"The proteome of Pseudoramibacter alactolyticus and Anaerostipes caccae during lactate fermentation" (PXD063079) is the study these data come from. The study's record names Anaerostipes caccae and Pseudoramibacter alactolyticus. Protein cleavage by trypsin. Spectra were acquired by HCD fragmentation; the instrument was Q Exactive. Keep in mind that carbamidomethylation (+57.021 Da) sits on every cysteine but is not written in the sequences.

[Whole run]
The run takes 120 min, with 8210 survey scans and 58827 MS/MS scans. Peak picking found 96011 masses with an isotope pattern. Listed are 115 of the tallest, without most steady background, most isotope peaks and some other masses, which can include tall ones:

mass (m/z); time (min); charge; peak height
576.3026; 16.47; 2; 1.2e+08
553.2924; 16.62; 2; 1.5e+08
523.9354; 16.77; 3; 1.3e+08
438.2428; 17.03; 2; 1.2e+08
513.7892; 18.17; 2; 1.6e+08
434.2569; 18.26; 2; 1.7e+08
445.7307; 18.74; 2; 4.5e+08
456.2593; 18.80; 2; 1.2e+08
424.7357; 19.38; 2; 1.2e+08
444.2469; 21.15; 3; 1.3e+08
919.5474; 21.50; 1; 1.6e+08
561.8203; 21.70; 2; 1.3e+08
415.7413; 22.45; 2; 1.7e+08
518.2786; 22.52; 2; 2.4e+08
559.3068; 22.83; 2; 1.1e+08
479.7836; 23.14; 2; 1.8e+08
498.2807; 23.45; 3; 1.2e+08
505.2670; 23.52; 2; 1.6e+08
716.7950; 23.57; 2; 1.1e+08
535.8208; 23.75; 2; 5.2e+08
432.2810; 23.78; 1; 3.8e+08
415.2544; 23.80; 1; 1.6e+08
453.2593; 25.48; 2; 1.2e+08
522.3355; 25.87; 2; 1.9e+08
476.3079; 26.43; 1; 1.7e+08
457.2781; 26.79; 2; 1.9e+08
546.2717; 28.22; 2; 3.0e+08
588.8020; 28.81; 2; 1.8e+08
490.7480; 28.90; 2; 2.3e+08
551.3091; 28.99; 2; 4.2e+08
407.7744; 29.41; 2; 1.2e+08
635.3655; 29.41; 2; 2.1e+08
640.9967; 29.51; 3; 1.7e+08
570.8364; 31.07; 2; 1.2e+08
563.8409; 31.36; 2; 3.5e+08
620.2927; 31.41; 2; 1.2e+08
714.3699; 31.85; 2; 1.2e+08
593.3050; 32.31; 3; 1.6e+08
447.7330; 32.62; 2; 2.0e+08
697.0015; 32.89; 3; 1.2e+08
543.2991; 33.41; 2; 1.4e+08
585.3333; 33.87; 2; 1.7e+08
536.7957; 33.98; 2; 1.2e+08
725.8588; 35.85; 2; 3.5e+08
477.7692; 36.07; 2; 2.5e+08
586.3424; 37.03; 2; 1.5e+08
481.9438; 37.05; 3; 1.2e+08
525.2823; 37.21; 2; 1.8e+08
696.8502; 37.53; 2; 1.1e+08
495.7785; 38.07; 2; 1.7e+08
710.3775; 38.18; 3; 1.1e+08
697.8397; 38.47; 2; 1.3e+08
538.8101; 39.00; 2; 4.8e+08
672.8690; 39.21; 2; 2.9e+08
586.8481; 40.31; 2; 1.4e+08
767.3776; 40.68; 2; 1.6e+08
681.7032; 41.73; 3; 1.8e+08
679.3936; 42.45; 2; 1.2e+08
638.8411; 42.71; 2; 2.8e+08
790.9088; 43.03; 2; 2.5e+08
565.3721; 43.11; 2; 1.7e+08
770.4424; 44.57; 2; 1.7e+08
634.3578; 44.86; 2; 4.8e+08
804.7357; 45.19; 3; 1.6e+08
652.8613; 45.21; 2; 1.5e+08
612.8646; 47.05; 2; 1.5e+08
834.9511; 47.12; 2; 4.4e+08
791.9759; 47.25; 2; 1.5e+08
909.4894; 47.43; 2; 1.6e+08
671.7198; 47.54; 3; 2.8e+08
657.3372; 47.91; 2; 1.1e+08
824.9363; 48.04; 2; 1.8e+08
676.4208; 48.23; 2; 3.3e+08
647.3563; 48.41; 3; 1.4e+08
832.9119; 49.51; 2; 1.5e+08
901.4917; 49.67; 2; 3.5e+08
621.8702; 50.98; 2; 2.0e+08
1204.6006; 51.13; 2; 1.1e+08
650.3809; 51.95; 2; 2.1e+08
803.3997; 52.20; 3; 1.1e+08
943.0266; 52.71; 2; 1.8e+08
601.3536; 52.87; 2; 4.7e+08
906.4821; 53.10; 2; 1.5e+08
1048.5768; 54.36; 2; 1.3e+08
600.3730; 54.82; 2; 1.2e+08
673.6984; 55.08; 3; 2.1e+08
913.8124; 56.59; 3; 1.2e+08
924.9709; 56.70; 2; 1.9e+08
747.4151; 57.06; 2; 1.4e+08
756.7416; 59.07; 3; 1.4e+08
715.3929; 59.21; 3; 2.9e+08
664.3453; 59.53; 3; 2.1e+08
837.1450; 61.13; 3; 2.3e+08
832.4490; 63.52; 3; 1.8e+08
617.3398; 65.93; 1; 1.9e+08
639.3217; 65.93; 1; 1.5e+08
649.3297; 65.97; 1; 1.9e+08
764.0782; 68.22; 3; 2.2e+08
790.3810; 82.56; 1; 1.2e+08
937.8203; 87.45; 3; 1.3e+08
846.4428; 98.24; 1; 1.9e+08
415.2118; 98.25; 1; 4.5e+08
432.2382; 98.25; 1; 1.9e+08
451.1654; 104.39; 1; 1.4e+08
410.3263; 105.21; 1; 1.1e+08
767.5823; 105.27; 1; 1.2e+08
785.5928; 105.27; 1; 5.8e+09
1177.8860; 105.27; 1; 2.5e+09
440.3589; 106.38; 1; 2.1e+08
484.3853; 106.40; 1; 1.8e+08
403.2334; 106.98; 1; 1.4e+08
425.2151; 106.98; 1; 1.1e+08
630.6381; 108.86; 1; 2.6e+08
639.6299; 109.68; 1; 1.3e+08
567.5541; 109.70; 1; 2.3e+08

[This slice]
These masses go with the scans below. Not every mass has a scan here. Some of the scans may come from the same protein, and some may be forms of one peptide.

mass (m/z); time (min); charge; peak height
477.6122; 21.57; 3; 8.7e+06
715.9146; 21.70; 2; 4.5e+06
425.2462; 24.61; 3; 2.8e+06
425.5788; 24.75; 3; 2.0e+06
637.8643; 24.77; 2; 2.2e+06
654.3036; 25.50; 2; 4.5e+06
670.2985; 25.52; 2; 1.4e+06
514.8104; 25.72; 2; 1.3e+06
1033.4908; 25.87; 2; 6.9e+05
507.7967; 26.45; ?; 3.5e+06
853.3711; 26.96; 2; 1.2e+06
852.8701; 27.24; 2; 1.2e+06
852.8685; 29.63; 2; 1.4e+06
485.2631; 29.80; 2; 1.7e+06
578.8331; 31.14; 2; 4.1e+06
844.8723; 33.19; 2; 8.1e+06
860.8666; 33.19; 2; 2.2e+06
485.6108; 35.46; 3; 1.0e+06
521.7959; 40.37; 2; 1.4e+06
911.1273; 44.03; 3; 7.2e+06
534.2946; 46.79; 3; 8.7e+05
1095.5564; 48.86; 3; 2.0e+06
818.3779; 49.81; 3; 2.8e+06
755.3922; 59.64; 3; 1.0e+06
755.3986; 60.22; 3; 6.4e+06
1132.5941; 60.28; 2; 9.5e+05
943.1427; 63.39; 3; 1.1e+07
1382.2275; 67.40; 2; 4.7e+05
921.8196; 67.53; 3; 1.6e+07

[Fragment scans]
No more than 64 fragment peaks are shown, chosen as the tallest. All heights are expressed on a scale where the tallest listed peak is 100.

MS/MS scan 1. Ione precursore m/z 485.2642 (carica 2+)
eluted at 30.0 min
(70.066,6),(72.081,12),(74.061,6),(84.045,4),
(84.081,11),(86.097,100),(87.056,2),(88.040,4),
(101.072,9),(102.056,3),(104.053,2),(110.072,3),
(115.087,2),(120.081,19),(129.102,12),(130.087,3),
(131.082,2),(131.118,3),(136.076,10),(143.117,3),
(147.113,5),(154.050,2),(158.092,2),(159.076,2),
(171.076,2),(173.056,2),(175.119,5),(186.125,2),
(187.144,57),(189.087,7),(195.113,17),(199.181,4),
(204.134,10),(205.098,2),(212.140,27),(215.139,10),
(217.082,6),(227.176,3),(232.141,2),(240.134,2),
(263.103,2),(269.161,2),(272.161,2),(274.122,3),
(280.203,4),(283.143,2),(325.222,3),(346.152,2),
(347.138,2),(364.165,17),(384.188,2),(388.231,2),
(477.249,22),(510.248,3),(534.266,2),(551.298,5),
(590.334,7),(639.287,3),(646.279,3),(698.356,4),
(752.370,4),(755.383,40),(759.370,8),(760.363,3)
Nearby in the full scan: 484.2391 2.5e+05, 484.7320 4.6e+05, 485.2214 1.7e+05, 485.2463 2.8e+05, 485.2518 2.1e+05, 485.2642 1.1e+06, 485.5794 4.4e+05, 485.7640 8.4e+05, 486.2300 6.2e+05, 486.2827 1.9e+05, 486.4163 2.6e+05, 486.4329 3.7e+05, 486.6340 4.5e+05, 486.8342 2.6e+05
Peak annotations: 175.119 is y1 +R, 388.231 is y3 +NV, 551.298 is y4 +Y, 698.356 is y5 +F, 755.383 is y6 +G, 215.139 is b2 +TL, 272.161 is b3 +G, 158.092 is y1-NH3, 534.266 is y4-NH3, 74.061 is a1, 187.144 is a2, 205.098 is int GF, 72.081 is imm V, 86.097 is imm L/I, 87.056 is imm N, 120.081 is imm F, 136.076 is imm Y
Sequence: TLGFYNVR
Posterior probability: 99%
Protein: TIGR00268 family protein (ANACAC_01940, B0MEE5, Anaerostipes caccae)

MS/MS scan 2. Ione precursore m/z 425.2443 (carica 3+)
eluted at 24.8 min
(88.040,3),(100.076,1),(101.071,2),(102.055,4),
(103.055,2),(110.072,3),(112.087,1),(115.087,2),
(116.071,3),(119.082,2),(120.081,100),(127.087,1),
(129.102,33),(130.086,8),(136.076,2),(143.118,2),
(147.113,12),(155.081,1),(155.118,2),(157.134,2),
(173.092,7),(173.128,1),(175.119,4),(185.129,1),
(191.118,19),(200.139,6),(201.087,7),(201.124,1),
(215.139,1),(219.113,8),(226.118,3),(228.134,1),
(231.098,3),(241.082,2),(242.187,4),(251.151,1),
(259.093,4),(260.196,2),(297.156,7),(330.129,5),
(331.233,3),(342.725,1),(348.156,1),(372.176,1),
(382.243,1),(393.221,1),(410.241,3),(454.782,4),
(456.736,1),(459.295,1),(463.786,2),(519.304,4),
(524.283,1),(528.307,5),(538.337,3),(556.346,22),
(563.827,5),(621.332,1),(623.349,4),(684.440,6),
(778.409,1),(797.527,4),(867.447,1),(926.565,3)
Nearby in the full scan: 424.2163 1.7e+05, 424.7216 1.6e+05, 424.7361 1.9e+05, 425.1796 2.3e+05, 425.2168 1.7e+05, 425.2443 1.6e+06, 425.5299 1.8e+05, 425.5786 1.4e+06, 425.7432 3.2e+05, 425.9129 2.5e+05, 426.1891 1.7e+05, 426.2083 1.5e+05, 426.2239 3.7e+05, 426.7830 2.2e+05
Peak annotations: 147.113 is y1 +K, 260.196 is y2 +L, 331.233 is y3 +A, 459.295 is y4 +Q, 556.346 is y5 +P, 684.440 is y6 +K, 342.725 is y6 2+, 797.527 is y7 +L, 926.565 is y8 +E, 463.786 is y8 2+, 528.307 is y9 2+ +E, 563.827 is y10 2+ +A, 219.113 is b2 +FA, 348.156 is b3 +E, 129.102 is y1-H2O, 130.086 is y1-NH3, 242.187 is y2-H2O, 454.782 is y8-H2O 2+, 519.304 is y9-H2O 2+, 191.118 is a2, 157.134 is int AL-CO, 173.092 is int AE-CO, 185.129 is int AL, 201.087 is int AE, 226.118 is int PQ, 231.098 is int EE-CO, 241.082 is int EE-H2O, 259.093 is int EE, 297.156 is int PQA, 330.129 is int AEE, 372.176 is int EEL, 410.241 is int PQAL, 101.071 is imm Q, 102.055 is imm E, 120.081 is imm F
Sequence: FAEELKPQALK
Posterior probability: 99%
Protein: Trigger factor (tig, B0MBM3, Anaerostipes caccae)

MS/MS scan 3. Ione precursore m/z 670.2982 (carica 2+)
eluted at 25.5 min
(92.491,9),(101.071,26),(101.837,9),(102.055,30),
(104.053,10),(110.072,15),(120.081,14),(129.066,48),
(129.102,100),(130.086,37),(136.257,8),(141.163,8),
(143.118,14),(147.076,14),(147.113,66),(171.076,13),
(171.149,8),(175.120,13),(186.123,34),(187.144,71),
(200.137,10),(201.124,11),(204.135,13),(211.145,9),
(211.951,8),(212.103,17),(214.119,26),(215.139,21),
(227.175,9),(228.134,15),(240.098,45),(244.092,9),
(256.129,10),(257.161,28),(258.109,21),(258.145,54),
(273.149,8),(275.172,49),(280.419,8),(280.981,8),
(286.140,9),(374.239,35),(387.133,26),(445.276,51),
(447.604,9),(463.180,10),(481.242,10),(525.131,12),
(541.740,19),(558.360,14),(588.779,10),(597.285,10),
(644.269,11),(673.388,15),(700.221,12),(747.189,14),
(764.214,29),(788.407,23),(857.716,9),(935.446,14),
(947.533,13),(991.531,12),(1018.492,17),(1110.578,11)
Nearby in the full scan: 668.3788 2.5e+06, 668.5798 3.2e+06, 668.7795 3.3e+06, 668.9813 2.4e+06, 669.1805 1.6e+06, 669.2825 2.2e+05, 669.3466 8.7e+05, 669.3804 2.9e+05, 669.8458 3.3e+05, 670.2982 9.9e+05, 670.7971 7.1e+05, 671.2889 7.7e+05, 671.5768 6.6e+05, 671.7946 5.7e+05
Peak annotations: 147.113 is y1 +K, 275.172 is y2 +Q, 374.239 is y3 +V, 445.276 is y4 +A, 558.360 is y5 +I, 673.388 is y6 +D, 788.407 is y7 +D, 935.446 is y8 +M(ox), 541.740 is y9 2+ +M(ox), 258.109 is b2 +EQ, 129.102 is y1-H2O, 130.086 is y1-NH3, 257.161 is y2-H2O, 258.145 is y2-NH3, 1018.492 is y9-CH4SO, 240.098 is b2-H2O, 387.133 is b3-H2O, 764.214 is b6-H2O, 102.055 is a1, 200.137 is int VQ-CO, 228.134 is int VQ, 525.131 is int M(ox)M(ox)DD, 101.071 is imm Q, 104.053 is imm M
Sequence: EQM(ox)M(ox)DDIAVQK
Posterior probability: 99%
Protein: Trigger factor (tig, B0MBM3, Anaerostipes caccae)

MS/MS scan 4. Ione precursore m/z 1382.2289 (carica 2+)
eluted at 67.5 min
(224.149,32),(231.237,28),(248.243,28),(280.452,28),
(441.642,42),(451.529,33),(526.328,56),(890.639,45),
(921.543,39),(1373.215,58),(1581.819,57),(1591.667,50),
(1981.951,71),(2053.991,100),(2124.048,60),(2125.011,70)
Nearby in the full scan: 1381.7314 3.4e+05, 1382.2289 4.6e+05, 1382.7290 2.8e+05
Peak annotations: 921.543 is y7, 1981.951 is y17, 2124.048 is y19 +AA, 526.328 is b5, 1373.215 is p-NH3 2+
Sequence: LVLEAIAAAESIEASEEDFKKELEK as its M+1 isotope
Posterior probability: 60%
Protein: Trigger factor (tig, B0MBM3, Anaerostipes caccae), if the peptide is right

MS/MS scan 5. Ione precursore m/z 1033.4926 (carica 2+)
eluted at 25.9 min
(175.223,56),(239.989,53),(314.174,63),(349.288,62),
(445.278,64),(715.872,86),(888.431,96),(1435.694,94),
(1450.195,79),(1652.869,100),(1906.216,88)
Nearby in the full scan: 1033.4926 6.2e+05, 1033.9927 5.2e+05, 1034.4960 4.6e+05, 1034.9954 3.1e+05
Peak annotations: 445.278 is y4, 1435.694 is y12, 888.431 is b8
Sequence: MVQGSQKEQMMDDIAVQK
Posterior probability: 60%
Protein: Trigger factor (tig, B0MBM3, Anaerostipes caccae), if the peptide is right

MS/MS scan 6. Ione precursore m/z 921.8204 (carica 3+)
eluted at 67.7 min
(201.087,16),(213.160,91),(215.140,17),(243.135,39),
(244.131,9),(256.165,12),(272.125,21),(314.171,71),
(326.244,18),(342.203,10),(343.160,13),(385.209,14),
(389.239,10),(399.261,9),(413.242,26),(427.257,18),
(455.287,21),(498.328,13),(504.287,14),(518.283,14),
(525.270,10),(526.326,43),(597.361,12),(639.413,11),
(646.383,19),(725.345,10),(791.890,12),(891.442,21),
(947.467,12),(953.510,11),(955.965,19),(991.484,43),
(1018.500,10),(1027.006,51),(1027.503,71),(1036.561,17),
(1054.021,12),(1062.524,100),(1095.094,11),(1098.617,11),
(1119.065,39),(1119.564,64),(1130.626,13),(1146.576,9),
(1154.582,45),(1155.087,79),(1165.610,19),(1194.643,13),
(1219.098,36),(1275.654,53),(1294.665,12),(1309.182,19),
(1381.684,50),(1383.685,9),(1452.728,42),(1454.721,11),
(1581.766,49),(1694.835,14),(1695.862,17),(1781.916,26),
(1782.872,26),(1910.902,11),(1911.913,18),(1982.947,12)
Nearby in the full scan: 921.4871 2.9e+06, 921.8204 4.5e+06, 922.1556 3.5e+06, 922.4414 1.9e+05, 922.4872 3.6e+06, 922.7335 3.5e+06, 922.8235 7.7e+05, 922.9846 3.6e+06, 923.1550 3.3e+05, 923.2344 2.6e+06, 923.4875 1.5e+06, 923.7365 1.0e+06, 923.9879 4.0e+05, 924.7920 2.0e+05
Peak annotations: 389.239 is y3 +LEK, 518.283 is y4 +E, 646.383 is y5 +K, 1036.561 is y8 +DFK, 1165.610 is y9 +E, 1294.665 is y10 +E, 1381.684 is y11 +S, 1452.728 is y12 +A, 1581.766 is y13 +E, 1694.835 is y14 +I, 891.442 is y15 2+ +S, 1910.902 is y16 +E, 955.965 is y16 2+, 991.484 is y17 2+ +A, 1027.006 is y18 2+ +A, 1062.524 is y19 2+ +A, 1119.065 is y20 2+ +I, 1154.582 is y21 2+ +A, 1219.098 is y22 2+ +E, 1275.654 is y23 2+ +L, 213.160 is b2 +LV, 326.244 is b3 +L, 455.287 is b4 +E, 526.326 is b5 +A, 639.413 is b6 +I, 947.467 is y16-NH3 2+, 1018.500 is y18-NH3 2+, 1054.021 is y19-NH3 2+, 498.328 is a5, 201.087 is int EA, 215.140 is int LE-CO, 243.135 is int LE, 256.165 is int AIA, 272.125 is int AAE, 314.171 is int LEA, 342.203 is int VLE, 343.160 is int AAAE, 385.209 is int EAIA, 413.242 is int VLEA, 427.257 is int LEAI, 1027.503 is y18 2+ 13C, 1119.564 is y20 2+ 13C, 1155.087 is y21 2+ 13C, 1911.913 is y16 13C
Sequence: LVLEAIAAAESIEASEEDFKKELEK as its M+1 isotope
Posterior probability: 99%
Protein: Trigger factor (tig, B0MBM3, Anaerostipes caccae)

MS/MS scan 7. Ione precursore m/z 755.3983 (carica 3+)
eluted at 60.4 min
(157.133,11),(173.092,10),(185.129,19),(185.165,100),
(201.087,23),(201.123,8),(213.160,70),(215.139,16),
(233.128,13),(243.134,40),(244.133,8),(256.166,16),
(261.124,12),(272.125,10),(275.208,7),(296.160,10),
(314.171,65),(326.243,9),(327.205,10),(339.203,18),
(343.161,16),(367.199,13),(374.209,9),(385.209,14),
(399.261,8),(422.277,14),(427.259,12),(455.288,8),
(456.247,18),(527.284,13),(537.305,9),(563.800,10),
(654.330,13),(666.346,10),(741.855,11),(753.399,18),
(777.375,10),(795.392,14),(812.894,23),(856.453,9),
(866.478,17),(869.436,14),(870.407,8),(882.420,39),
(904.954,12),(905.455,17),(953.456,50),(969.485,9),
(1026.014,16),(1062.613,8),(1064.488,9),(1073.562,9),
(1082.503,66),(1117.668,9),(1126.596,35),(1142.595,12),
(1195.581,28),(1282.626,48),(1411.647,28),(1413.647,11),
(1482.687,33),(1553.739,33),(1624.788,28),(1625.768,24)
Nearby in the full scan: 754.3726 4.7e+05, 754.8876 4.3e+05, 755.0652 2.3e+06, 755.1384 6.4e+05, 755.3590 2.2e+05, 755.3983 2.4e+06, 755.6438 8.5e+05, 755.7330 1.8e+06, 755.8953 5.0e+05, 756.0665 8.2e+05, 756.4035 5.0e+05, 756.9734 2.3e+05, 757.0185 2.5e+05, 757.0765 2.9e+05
Peak annotations: 275.208 is y2 +KK, 422.277 is y3 +F, 537.305 is y4 +D, 666.346 is y5 +E, 795.392 is y6 +E, 882.420 is y7 +S, 953.456 is y8 +A, 1082.503 is y9 +E, 1195.581 is y10 +I, 1282.626 is y11 +S, 1411.647 is y12 +E, 1482.687 is y13 +A, 741.855 is y13 2+, 1553.739 is y14 +A, 777.375 is y14 2+, 1624.788 is y15 +A, 812.894 is y15 2+, 869.436 is y16 2+ +I, 904.954 is y17 2+ +A, 969.485 is y18 2+ +E, 1026.014 is y19 2+ +L, 213.160 is b2 +LV, 326.243 is b3 +L, 455.288 is b4 +E, 1064.488 is y9-H2O, 185.165 is a2, 157.133 is int AI-CO, 173.092 is int EA-CO, 185.129 is int AI, 201.087 is int EA, 201.123 is int SI, 215.139 is int LE-CO, 243.134 is int LE, 256.166 is int AIA, 272.125 is int AAE, 296.160 is int LEA-H2O, 314.171 is int LEA, 327.205 is int AIAA, 343.161 is int AAAE, 385.209 is int EAIA, 427.259 is int LEAI, 905.455 is y17 2+ 13C
Sequence: LVLEAIAAAESIEASEEDFKK as its M+1 isotope
Posterior probability: 99%
Protein: Trigger factor (tig, B0MBM3, Anaerostipes caccae)

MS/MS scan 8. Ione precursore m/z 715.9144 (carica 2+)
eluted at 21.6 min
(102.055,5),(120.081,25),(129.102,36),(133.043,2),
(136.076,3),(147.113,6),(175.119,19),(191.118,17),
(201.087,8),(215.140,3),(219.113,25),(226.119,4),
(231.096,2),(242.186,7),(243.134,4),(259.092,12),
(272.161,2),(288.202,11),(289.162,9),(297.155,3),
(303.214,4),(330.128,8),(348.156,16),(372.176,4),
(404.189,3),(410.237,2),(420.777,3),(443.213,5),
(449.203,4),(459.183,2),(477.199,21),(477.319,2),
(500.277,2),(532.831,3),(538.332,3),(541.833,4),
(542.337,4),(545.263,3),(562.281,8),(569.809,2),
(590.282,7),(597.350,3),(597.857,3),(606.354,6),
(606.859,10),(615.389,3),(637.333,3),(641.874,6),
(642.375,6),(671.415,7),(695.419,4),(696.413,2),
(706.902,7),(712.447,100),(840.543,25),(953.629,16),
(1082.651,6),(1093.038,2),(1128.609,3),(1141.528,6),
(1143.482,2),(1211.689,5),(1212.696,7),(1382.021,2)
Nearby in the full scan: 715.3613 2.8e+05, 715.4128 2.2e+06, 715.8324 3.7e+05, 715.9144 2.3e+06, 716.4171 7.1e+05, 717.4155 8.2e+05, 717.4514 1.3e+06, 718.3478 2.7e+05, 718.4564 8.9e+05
Peak annotations: 175.119 is y1 +R, 303.214 is y2 +K, 615.389 is y5 +QAL, 712.447 is y6 +P, 840.543 is y7 +K, 420.777 is y7 2+, 953.629 is y8 +L, 477.319 is y8 2+, 1082.651 is y9 +E, 541.833 is y9 2+, 606.354 is y10 2+ +E, 641.874 is y11 2+ +A, 219.113 is b2 +FA, 348.156 is b3 +E, 477.199 is b4 +E, 590.282 is b5 +L, 695.419 is y6-NH3, 532.831 is y9-H2O 2+, 597.350 is y10-H2O 2+, 459.183 is b4-H2O, 191.118 is a2, 449.203 is a4, 706.902 is p-NH3 2+, 201.087 is int AE, 215.140 is int EL-CO, 226.119 is int PQ, 231.096 is int EE-CO, 242.186 is int LK, 243.134 is int EL, 259.092 is int EE, 297.155 is int PQA, 330.128 is int AEE, 372.176 is int EEL, 410.237 is int PQAL, 443.213 is int AEEL, 538.332 is int PQALK, 102.055 is imm E, 120.081 is imm F, 542.337 is y9 2+ 13C, 597.857 is y10-H2O 2+ 13C, 606.859 is y10 2+ 13C, 642.375 is y11 2+ 13C
Sequence: FAEELKPQALKR as its M+1 isotope
Posterior probability: 99%
Protein: Trigger factor (tig, B0MBM3, Anaerostipes caccae)

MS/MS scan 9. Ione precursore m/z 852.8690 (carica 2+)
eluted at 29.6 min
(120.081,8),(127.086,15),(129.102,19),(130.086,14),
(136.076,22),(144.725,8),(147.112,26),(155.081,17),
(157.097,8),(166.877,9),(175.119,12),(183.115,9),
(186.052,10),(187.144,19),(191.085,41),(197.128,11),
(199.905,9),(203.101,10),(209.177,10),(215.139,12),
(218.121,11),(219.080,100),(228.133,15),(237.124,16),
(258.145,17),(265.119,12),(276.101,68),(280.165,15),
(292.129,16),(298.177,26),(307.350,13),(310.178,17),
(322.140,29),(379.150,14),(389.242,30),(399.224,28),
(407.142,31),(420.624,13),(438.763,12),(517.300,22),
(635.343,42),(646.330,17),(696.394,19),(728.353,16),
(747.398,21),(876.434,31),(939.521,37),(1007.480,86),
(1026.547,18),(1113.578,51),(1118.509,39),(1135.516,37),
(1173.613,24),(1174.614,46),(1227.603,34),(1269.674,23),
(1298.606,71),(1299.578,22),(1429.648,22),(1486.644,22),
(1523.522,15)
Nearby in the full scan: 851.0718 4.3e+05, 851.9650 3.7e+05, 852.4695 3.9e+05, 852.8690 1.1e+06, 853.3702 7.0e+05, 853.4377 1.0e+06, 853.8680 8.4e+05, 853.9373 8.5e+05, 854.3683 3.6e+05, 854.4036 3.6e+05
Peak annotations: 147.112 is y1 +K, 389.242 is y3 +LE, 517.300 is y4 +Q, 646.330 is y5 +E, 747.398 is y6 +T, 876.434 is y7 +E, 1007.480 is y8 +M, 1135.516 is y9 +Q, 1298.606 is y10 +Y, 1429.648 is y11 +M, 1486.644 is y12 +G, 219.080 is b2 +M(ox)A, 276.101 is b3 +G, 407.142 is b4 +M, 129.102 is y1-H2O, 130.086 is y1-NH3, 258.145 is y2-H2O, 1118.509 is y9-NH3, 155.081 is b2-CH4SO, 191.085 is a2, 379.150 is a4, 292.129 is int YQ, 136.076 is imm Y
Sequence: M(ox)AGMYQMETEQLEK
Posterior probability: 99%
Protein: Trigger factor (tig, B0MBM3, Anaerostipes caccae)
Apparently also in the isolation window: ITTYNSSGSVTATLYK (2+), giving 215.139 is b2, 310.178 is y2, 696.394 is y6, 939.521 is y9, 1026.547 is y10, 1113.578 is y11

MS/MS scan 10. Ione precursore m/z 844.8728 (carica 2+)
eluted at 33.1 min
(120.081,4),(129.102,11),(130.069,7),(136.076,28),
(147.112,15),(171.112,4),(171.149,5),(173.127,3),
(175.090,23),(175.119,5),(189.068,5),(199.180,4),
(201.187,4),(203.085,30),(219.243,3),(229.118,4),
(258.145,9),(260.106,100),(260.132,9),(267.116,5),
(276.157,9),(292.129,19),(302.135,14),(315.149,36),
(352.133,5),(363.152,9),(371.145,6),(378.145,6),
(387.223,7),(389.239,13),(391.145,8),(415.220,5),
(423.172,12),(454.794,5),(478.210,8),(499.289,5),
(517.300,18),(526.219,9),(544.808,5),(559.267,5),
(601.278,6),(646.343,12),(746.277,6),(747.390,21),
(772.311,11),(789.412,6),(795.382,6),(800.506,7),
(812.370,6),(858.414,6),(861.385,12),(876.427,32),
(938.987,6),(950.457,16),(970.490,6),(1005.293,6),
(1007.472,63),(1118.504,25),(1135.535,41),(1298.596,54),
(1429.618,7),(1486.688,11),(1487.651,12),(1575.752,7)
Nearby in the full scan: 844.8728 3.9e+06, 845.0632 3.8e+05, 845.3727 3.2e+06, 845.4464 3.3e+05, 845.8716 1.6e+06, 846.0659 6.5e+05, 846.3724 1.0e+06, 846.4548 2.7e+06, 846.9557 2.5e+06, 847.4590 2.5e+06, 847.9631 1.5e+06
Against scan 9, the neutral mass is about 15.99 Da lighter. Shared peaks include that scan's y4, y5, y6, y7, y8, y9, y10 and y11. Moved by the same mass: scan 9's b2 to 203.085, b3 to 260.106, b4 to 391.145.
Peak annotations: 147.112 is y1 +K, 276.157 is y2 +E, 389.239 is y3 +L, 517.300 is y4 +Q, 646.343 is y5 +E, 747.390 is y6 +T, 876.427 is y7 +E, 1007.472 is y8 +M, 1135.535 is y9 +Q, 1298.596 is y10 +Y, 1429.618 is y11 +M, 203.085 is b2 +MA, 260.106 is b3 +G, 391.145 is b4 +M, 129.102 is y1-H2O, 258.145 is y2-H2O, 499.289 is y4-H2O, 858.414 is y7-H2O, 1118.504 is y9-NH3, 559.267 is y9-H2O 2+, 175.090 is a2, 363.152 is a4, 189.068 is int GM, 292.129 is int YQ, 352.133 is int GMY, 423.172 is int MYQ, 136.076 is imm Y
Sequence: MAGMYQMETEQLEK
Posterior probability: 99%
Protein: Trigger factor (tig, B0MBM3, Anaerostipes caccae)

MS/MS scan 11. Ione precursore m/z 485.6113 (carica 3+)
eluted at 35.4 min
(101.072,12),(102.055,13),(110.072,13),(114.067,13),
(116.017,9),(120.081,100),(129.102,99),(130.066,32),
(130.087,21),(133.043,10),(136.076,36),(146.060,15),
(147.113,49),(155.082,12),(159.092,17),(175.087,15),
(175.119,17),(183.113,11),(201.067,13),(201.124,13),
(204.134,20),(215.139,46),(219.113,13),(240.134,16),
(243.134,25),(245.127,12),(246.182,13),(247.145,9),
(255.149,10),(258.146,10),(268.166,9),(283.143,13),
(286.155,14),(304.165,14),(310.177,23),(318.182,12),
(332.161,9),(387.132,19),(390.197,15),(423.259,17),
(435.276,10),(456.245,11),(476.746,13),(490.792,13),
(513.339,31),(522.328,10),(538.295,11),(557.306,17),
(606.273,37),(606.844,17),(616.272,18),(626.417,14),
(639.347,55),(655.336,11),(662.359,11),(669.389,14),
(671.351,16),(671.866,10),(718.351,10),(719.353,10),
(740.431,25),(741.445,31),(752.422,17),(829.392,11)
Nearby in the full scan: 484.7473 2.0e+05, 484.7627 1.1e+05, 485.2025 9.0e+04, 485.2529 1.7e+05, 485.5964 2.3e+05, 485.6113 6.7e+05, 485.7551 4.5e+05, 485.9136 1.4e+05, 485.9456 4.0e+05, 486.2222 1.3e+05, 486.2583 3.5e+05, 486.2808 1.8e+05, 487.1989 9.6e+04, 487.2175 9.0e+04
Peak annotations: 147.113 is y1 +K, 246.182 is y2 +V, 513.339 is y5 +PGL, 626.417 is y6 +L, 741.445 is y7 +D, 435.276 is y8 2+ +K, 557.306 is y10 2+ +DE, 606.844 is y11 2+ +V, 243.134 is b2 +IE, 829.392 is b7, 129.102 is y1-H2O, 130.087 is y1-NH3, 490.792 is y9-H2O 2+, 662.359 is y12-H2O 2+, 215.139 is a2, 268.166 is int LPG, 102.055 is imm E
Sequence: IEVDEKDLPGLVK
Posterior probability: 99%
Protein: TIGR00268 family protein (ANACAC_01940, B0MEE5, Anaerostipes caccae)

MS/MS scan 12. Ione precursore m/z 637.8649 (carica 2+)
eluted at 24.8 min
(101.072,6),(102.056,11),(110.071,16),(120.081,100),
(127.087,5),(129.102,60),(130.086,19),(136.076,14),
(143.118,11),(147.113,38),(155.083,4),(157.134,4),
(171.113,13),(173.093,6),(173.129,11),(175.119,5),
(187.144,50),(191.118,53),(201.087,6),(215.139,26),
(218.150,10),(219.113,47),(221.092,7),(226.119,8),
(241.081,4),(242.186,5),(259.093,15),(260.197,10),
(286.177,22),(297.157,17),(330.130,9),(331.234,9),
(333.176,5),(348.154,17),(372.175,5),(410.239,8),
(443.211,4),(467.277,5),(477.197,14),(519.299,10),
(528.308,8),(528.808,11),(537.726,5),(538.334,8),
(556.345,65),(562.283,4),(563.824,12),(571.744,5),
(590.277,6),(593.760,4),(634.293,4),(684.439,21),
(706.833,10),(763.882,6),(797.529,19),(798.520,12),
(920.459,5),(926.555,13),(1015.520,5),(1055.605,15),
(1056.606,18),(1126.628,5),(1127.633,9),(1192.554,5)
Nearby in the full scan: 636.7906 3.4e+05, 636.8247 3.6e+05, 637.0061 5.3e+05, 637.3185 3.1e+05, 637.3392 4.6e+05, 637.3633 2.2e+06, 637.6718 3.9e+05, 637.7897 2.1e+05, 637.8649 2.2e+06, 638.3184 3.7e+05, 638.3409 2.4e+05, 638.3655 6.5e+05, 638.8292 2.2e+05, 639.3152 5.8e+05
Peak annotations: 147.113 is y1 +K, 260.197 is y2 +L, 331.234 is y3 +A, 556.345 is y5 +PQ, 684.439 is y6 +K, 797.529 is y7 +L, 926.555 is y8 +E, 1055.605 is y9 +E, 528.308 is y9 2+, 1126.628 is y10 +A, 563.824 is y10 2+, 219.113 is b2 +FA, 348.154 is b3 +E, 477.197 is b4 +E, 590.277 is b5 +L, 129.102 is y1-H2O, 130.086 is y1-NH3, 242.186 is y2-H2O, 519.299 is y9-H2O 2+, 191.118 is a2, 562.283 is a5, 173.093 is int AE-CO, 201.087 is int AE, 226.119 is int PQ, 241.081 is int EE-H2O, 259.093 is int EE, 297.157 is int PQA, 330.130 is int AEE, 372.175 is int EEL, 410.239 is int PQAL, 443.211 is int AEEL, 101.072 is imm Q, 102.056 is imm E, 120.081 is imm F, 528.808 is y9 2+ 13C, 1056.606 is y9 13C, 1127.633 is y10 13C
Sequence: FAEELKPQALK as its M+1 isotope
Posterior probability: 99%
Protein: Trigger factor (tig, B0MBM3, Anaerostipes caccae)

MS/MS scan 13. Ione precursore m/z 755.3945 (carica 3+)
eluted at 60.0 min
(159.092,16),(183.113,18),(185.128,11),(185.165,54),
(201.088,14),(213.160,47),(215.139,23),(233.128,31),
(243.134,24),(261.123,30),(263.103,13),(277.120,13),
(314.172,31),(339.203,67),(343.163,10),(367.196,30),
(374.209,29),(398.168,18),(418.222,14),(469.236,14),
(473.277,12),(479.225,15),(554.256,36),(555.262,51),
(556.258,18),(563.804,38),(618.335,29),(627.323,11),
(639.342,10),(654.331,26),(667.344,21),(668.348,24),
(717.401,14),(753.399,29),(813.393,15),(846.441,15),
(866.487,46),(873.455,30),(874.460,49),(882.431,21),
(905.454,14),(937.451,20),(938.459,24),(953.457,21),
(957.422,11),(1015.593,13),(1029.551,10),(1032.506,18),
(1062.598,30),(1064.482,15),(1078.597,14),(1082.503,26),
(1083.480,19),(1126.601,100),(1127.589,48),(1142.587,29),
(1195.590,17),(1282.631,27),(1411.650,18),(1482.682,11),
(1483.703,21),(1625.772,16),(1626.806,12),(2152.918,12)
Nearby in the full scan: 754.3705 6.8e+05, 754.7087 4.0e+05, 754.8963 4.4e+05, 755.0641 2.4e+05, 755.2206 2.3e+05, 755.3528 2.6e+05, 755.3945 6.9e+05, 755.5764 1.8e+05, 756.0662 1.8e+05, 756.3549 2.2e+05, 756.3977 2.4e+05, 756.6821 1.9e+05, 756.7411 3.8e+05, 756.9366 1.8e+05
Peak annotations: 882.431 is y7, 953.457 is y8 +A, 1082.503 is y9 +E, 1195.590 is y10 +I, 1282.631 is y11 +S, 1411.650 is y12 +E, 1482.682 is y13 +A, 213.160 is b2 +LV, 1064.482 is y9-H2O, 185.165 is a2
Sequence: LVLEAIAAAESIEASEEDFKK as its M+1 isotope
Posterior probability: 90%
Protein: Trigger factor (tig, B0MBM3, Anaerostipes caccae)

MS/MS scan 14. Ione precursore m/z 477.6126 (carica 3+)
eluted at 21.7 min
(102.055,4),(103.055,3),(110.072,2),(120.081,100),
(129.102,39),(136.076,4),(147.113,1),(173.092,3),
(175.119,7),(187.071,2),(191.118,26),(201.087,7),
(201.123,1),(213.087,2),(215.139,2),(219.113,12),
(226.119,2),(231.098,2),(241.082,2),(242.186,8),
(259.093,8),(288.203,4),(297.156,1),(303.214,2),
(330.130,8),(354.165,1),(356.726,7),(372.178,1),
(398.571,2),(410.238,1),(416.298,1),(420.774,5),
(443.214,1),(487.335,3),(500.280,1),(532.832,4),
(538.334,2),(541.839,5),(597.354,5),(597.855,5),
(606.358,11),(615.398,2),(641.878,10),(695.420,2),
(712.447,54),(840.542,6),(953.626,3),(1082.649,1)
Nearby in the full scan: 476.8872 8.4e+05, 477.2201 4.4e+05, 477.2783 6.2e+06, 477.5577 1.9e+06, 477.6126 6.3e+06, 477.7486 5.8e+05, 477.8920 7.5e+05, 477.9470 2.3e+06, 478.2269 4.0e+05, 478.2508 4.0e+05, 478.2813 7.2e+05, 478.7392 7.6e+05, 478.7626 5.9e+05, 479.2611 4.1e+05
Peak annotations: 175.119 is y1 +R, 303.214 is y2 +K, 416.298 is y3 +L, 487.335 is y4 +A, 615.398 is y5 +Q, 712.447 is y6 +P, 356.726 is y6 2+, 840.542 is y7 +K, 420.774 is y7 2+, 953.626 is y8 +L, 541.839 is y9 2+ +E, 606.358 is y10 2+ +E, 641.878 is y11 2+ +A, 219.113 is b2 +FA, 695.420 is y6-NH3, 532.832 is y9-H2O 2+, 597.354 is y10-H2O 2+, 191.118 is a2, 173.092 is int AE-CO, 201.087 is int AE, 226.119 is int PQ, 231.098 is int EE-CO, 241.082 is int EE-H2O, 242.186 is int LK, 259.093 is int EE, 297.156 is int PQA, 330.130 is int AEE, 354.165 is int EEL-H2O, 372.178 is int EEL, 410.238 is int PQAL, 443.214 is int AEEL, 538.334 is int PQALK, 102.055 is imm E, 120.081 is imm F, 597.855 is y10-H2O 2+ 13C
Sequence: FAEELKPQALKR as its M+1 isotope
Posterior probability: 99%
Protein: Trigger factor (tig, B0MBM3, Anaerostipes caccae)

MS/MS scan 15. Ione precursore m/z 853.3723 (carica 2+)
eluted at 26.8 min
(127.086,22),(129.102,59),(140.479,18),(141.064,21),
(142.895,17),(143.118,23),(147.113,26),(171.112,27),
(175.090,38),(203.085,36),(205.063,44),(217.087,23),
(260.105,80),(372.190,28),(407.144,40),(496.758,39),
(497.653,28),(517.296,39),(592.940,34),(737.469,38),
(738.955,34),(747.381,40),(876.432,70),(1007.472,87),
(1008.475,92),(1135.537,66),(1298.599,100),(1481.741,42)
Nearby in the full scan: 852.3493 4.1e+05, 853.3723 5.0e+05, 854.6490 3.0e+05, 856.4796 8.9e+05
Peak annotations: 147.113 is y1 +K, 517.296 is y4 +QLE, 747.381 is y6 +TE, 876.432 is y7 +E, 1007.472 is y8 +M, 1135.537 is y9 +Q, 1298.599 is y10 +Y, 203.085 is b2 +MA, 260.105 is b3 +G, 407.144 is b4 +M(ox), 129.102 is y1-H2O, 175.090 is a2, 205.063 is int GM(ox), 1008.475 is y8 13C
Sequence: MAGM(ox)YQMETEQLEK as its M+1 isotope
Posterior probability: 98%
Protein: Trigger factor (tig, B0MBM3, Anaerostipes caccae)

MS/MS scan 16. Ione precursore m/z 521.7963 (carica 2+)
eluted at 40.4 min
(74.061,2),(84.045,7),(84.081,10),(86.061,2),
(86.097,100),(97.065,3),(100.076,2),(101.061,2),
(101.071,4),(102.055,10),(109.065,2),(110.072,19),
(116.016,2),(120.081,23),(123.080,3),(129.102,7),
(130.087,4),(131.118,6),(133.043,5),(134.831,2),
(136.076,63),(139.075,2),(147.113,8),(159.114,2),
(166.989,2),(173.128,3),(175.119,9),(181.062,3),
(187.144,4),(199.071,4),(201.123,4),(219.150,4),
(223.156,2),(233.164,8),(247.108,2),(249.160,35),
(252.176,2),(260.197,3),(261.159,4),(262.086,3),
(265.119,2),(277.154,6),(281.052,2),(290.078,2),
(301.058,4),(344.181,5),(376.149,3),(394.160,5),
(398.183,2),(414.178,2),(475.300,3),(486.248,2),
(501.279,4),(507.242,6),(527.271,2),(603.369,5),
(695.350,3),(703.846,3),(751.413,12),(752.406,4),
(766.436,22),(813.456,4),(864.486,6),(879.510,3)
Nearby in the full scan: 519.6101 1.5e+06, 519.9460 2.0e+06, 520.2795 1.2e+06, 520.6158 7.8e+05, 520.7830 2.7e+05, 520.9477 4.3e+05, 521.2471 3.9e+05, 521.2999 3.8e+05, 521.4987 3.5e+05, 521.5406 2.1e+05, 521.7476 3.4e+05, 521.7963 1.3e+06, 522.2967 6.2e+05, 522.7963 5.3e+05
Peak annotations: 147.113 is y1 +K, 260.197 is y2 +L, 603.369 is y5 +TEL, 766.436 is y6 +Y, 879.510 is y7 +L, 277.154 is b2 +YL, 129.102 is y1-H2O, 130.087 is y1-NH3, 249.160 is a2, 247.108 is int YT-H2O, 265.119 is int YT, 344.181 is int TEL, 376.149 is int YTE-H2O, 394.160 is int YTE, 507.242 is int LYTE, 74.061 is imm T, 84.045 is imm E-H2O, 84.081 is imm K-NH3, 86.097 is imm L/I, 102.055 is imm E, 136.076 is imm Y
Sequence: YLYTELLK
Posterior probability: 95%
Protein: TIGR00268 family protein (ANACAC_01940, B0MEE5, Anaerostipes caccae)

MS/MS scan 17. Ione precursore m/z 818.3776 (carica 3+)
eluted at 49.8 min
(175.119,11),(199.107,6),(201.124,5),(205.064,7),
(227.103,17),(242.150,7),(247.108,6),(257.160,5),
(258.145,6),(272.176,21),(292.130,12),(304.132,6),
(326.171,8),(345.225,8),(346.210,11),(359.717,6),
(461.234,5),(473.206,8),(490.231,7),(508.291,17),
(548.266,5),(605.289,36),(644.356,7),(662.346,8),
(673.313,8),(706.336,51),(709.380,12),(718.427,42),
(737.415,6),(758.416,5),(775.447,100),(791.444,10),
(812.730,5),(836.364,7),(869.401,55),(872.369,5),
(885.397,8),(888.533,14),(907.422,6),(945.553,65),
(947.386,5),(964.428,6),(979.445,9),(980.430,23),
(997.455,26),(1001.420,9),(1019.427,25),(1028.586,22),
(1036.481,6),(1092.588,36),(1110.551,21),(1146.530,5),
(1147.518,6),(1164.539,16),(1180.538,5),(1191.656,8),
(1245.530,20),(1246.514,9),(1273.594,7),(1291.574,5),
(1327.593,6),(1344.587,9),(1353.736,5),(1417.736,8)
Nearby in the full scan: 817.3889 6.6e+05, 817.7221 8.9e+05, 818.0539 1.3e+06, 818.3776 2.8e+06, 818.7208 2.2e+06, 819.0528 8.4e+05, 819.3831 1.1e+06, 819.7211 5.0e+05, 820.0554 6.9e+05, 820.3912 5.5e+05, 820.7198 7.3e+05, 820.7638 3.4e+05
Peak annotations: 346.210 is y3 +AQK, 461.234 is y4 +D, 548.266 is y5 +S, 605.289 is y6 +G, 706.336 is y7 +T, 869.401 is y8 +Y, 997.455 is y9 +Q, 1110.551 is y10 +L, 1273.594 is y11 +Y, 201.124 is b2 +LS, 662.346 is b6, 1180.538 is b10, 257.160 is y2-H2O, 258.145 is y2-NH3, 979.445 is y9-H2O, 980.430 is y9-NH3, 490.231 is y9-H2O 2+, 1036.481 is y18-H2O 2+
Sequence: LSYQGLNM(ox)EQYLQYTGSDAQK
Posterior probability: 90%
Protein: Trigger factor (tig, B0MBM3, Anaerostipes caccae)

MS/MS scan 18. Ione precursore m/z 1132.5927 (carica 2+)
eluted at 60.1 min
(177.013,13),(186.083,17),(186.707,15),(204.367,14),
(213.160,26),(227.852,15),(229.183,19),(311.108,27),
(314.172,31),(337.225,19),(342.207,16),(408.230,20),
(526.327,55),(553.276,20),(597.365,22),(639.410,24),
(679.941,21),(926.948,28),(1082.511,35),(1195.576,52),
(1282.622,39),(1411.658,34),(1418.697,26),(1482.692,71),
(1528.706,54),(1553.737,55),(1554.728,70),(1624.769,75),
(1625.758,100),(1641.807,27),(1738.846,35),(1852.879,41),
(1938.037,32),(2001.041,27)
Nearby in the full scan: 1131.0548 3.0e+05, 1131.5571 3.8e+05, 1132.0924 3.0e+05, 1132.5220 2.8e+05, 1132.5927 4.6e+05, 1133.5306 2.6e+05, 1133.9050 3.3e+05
Peak annotations: 1082.511 is y9, 1195.576 is y10 +I, 1282.622 is y11 +S, 1411.658 is y12 +E, 1482.692 is y13 +A, 1553.737 is y14 +A, 1624.769 is y15 +A, 213.160 is b2 +LV, 526.327 is b5 +LEA, 639.410 is b6 +I, 314.172 is int LEA, 1554.728 is y14 13C, 1625.758 is y15 13C
Sequence: LVLEAIAAAESIEASEEDFKK as its M+1 isotope
Posterior probability: 90%
Protein: Trigger factor (tig, B0MBM3, Anaerostipes caccae)

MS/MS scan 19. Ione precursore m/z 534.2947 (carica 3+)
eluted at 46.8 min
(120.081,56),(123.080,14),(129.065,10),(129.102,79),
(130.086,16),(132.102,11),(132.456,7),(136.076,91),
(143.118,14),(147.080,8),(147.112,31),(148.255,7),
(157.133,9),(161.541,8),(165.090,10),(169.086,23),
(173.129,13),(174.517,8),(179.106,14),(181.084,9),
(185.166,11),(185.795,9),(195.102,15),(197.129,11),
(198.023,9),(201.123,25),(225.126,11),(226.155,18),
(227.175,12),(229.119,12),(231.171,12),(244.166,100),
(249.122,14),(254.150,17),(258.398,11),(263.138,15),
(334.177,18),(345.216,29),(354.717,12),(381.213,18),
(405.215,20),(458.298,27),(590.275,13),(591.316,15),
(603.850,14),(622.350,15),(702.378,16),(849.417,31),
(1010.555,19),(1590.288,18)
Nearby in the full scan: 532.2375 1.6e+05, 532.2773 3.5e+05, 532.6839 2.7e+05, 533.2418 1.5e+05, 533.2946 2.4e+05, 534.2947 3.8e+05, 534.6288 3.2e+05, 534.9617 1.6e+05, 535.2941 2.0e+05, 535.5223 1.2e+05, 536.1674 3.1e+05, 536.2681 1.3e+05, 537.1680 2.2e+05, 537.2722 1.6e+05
Peak annotations: 147.112 is y1 +K, 244.166 is y2 +P, 345.216 is y3 +T, 458.298 is y4 +L, 1010.555 is y8, 591.316 is b5, 129.102 is y1-H2O, 130.086 is y1-NH3, 226.155 is y2-H2O, 849.417 is b7-H2O, 227.175 is int LL, 334.177 is int GIY, 405.215 is int KFE, 120.081 is imm F, 136.076 is imm Y
Sequence: EGIYKFEYLLTPK
Posterior probability: 90%
Protein: DUF2207 domain-containing protein (ANACAC_02984, B0MHM2, Anaerostipes caccae)

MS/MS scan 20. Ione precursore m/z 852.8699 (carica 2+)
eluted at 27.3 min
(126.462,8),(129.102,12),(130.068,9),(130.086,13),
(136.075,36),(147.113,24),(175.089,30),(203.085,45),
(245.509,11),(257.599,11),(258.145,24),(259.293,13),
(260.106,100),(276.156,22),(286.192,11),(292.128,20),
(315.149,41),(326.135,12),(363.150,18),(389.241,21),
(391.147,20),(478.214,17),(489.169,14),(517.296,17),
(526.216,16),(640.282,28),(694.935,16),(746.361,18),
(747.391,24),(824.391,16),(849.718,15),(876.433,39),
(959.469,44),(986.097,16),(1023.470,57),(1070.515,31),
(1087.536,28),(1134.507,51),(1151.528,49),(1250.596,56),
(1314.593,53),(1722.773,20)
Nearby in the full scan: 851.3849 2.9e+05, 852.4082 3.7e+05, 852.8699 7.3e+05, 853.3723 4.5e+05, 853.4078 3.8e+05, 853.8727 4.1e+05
The same precursor as scan 9, but 2 min earlier. A modification may sit on another residue here, which would move the fragments between the two sites. Recurring here: that scan's y1, y3, y4, y6 and y7.
Peak annotations: 147.113 is y1 +K, 276.156 is y2 +E, 389.241 is y3 +L, 517.296 is y4 +Q, 747.391 is y6 +TE, 876.433 is y7 +E, 1023.470 is y8 +M(ox), 1151.528 is y9 +Q, 1314.593 is y10 +Y, 203.085 is b2 +MA, 260.106 is b3 +G, 391.147 is b4 +M, 129.102 is y1-H2O, 130.086 is y1-NH3, 258.145 is y2-H2O, 959.469 is y8-CH4SO, 1087.536 is y9-CH4SO, 1134.507 is y9-NH3, 1250.596 is y10-CH4SO, 175.089 is a2, 363.150 is a4, 292.128 is int YQ, 136.075 is imm Y
Sequence: MAGMYQM(ox)ETEQLEK
Posterior probability: 99%
Protein: Trigger factor (tig, B0MBM3, Anaerostipes caccae)

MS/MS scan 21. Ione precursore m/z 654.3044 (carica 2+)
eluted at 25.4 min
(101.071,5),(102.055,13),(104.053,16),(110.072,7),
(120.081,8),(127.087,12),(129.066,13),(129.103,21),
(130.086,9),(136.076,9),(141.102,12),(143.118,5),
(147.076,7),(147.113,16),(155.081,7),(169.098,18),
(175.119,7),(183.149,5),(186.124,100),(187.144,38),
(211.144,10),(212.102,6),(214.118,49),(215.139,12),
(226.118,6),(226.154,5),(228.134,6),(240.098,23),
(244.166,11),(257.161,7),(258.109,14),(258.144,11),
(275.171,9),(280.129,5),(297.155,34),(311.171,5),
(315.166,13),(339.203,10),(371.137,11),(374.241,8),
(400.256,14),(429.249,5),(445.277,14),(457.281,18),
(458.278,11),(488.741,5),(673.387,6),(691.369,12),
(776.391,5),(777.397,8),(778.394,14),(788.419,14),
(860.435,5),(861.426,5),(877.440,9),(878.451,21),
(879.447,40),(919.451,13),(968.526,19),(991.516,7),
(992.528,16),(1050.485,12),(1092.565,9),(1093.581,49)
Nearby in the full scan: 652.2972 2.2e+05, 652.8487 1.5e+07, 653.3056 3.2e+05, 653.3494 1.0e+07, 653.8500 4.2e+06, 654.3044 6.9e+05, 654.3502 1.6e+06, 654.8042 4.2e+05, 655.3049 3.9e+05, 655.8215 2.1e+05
Against scan 3, this peptide measures about 31.99 Da lighter. Recurring here: that scan's b2, y1, y2, y3, y4, y6 and y7.
Peak annotations: 147.113 is y1 +K, 275.171 is y2 +Q, 374.241 is y3 +V, 445.277 is y4 +A, 673.387 is y6 +DI, 788.419 is y7 +D, 919.451 is y8 +M, 1050.485 is y9 +M, 258.109 is b2 +EQ, 129.103 is y1-H2O, 130.086 is y1-NH3, 257.161 is y2-H2O, 258.144 is y2-NH3, 240.098 is b2-H2O, 371.137 is b3-H2O, 102.055 is a1, 101.071 is imm Q, 104.053 is imm M
Sequence: EQMMDDIAVQK
Posterior probability: 99%
Protein: Trigger factor (tig, B0MBM3, Anaerostipes caccae)

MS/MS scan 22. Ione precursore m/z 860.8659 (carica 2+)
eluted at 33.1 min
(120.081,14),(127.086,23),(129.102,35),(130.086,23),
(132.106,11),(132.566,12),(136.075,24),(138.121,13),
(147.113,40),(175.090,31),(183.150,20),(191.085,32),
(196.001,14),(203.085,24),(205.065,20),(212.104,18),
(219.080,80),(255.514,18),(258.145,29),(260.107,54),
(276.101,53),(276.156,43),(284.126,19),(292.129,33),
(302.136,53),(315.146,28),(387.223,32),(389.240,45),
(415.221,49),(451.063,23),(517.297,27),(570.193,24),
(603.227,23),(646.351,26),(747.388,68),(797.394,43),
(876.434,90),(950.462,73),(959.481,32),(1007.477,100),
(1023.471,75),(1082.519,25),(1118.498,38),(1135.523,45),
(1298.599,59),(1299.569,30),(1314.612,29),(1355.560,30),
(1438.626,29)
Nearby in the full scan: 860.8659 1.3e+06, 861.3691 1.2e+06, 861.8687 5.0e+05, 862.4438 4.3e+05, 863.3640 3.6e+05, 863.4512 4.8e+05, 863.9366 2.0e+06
Against scan 20, the neutral mass is about 15.99 Da heavier. Recurring here: that scan's y1, y2, y3, y4, y6 and y7. Moved by the same mass: that scan's b2 to 219.080, b3 to 276.101.
Peak annotations: 147.113 is y1 +K, 276.156 is y2 +E, 389.240 is y3 +L, 517.297 is y4 +Q, 646.351 is y5 +E, 747.388 is y6 +T, 876.434 is y7 +E, 1007.477 is y8 +M, 1135.523 is y9 +Q, 1298.599 is y10 +Y, 219.080 is b2 +M(ox)A, 276.101 is b3 +G, 129.102 is y1-H2O, 130.086 is y1-NH3, 258.145 is y2-H2O, 1118.498 is y9-NH3, 212.104 is b3-CH4SO, 191.085 is a2, 205.065 is int GM(ox), 260.107 is int QM, 292.129 is int YQ, 136.075 is imm Y
Sequence: M(ox)AGM(ox)YQMETEQLEK
Posterior probability: 99%
Protein: Trigger factor (tig, B0MBM3, Anaerostipes caccae)

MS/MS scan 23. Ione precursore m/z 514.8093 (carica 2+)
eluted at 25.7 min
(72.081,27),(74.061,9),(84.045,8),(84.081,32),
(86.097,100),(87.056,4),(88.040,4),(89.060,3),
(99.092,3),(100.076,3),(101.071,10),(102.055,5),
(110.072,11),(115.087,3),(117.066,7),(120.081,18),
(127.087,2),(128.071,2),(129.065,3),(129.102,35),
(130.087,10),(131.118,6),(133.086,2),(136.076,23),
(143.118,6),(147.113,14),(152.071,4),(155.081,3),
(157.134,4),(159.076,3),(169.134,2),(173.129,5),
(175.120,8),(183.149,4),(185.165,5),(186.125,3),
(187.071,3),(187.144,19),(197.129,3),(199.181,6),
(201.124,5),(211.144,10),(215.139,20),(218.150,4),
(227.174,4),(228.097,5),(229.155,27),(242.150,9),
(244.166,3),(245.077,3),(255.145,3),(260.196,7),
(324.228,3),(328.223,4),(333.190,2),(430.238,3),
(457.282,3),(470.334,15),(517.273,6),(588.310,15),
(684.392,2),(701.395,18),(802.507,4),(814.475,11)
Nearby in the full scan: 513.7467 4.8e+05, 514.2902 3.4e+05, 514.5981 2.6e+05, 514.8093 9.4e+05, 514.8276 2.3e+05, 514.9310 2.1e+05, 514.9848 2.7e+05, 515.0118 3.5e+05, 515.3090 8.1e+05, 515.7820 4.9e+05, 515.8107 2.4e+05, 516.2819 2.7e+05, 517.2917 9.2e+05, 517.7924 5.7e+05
Peak annotations: 175.120 is y1 +R, 430.238 is y4 +ASP, 517.273 is y5 +S, 588.310 is y6 +A, 701.395 is y7 +L, 814.475 is y8 +I, 215.139 is b2 +TL, 328.223 is b3 +I, 255.145 is y2-NH3, 197.129 is b2-H2O, 74.061 is a1, 187.144 is a2, 86.097 is imm L/I
Sequence: TLILASASPR
Posterior probability: 99%
Protein: dTTP/UTP pyrophosphatase (maf, B0MA67, Anaerostipes caccae)

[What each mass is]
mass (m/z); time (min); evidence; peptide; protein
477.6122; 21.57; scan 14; FAEELKPQALKR as its M+1 isotope; tig
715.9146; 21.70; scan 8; FAEELKPQALKR as its M+1 isotope; tig
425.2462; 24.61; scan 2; FAEELKPQALK; tig
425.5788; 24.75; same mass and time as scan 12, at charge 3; FAEELKPQALK as its M+1 isotope; tig
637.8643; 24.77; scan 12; FAEELKPQALK as its M+1 isotope; tig
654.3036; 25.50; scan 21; EQMMDDIAVQK; tig
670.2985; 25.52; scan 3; EQM(ox)M(ox)DDIAVQK; tig
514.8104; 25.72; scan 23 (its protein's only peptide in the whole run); TLILASASPR; maf (rests on one peptide)
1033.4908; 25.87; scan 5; MVQGSQKEQMMDDIAVQK (uncertain); tig, if the peptide is right
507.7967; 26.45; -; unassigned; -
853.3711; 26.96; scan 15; MAGM(ox)YQMETEQLEK as its M+1 isotope; tig
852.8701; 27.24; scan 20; MAGMYQM(ox)ETEQLEK; tig
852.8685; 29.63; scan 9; M(ox)AGMYQMETEQLEK; tig
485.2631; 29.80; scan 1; TLGFYNVR; TIGR00268 family protein (B0MEE5)
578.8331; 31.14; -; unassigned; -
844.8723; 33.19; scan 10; MAGMYQMETEQLEK; tig
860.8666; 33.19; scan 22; M(ox)AGM(ox)YQMETEQLEK; tig
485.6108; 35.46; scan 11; IEVDEKDLPGLVK; TIGR00268 family protein (B0MEE5)
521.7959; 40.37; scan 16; YLYTELLK; TIGR00268 family protein (B0MEE5)
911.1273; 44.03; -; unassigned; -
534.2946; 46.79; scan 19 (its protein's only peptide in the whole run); EGIYKFEYLLTPK; DUF2207 domain-containing protein (B0MHM2) (rests on one peptide)
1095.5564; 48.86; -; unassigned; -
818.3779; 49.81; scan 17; LSYQGLNM(ox)EQYLQYTGSDAQK; tig
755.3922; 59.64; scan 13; LVLEAIAAAESIEASEEDFKK as its M+1 isotope; tig
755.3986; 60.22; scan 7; LVLEAIAAAESIEASEEDFKK as its M+1 isotope; tig
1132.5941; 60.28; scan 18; LVLEAIAAAESIEASEEDFKK as its M+1 isotope; tig
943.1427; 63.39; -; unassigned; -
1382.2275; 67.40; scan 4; LVLEAIAAAESIEASEEDFKKELEK as its M+1 isotope (uncertain); tig, if the peptide is right
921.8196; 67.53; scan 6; LVLEAIAAAESIEASEEDFKKELEK as its M+1 isotope; tig

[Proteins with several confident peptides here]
- Scans 1, 11 and 16: 3 peptides of TIGR00268 family protein (ANACAC_01940, B0MEE5, Anaerostipes caccae). These scans cover residues 107-114, 209-216 and 226-238 of its 277 residues.
- Scans 2, 3, 6, 7, 8, 9, 10, 12, 13, 14, 15, 17, 18, 20, 21 and 22: 7 peptides of Trigger factor (tig, B0MBM3, Anaerostipes caccae). These scans cover residues 323-355, 360-398 and 406-416 of its 428 residues. Scans 4 and 5 may belong here too.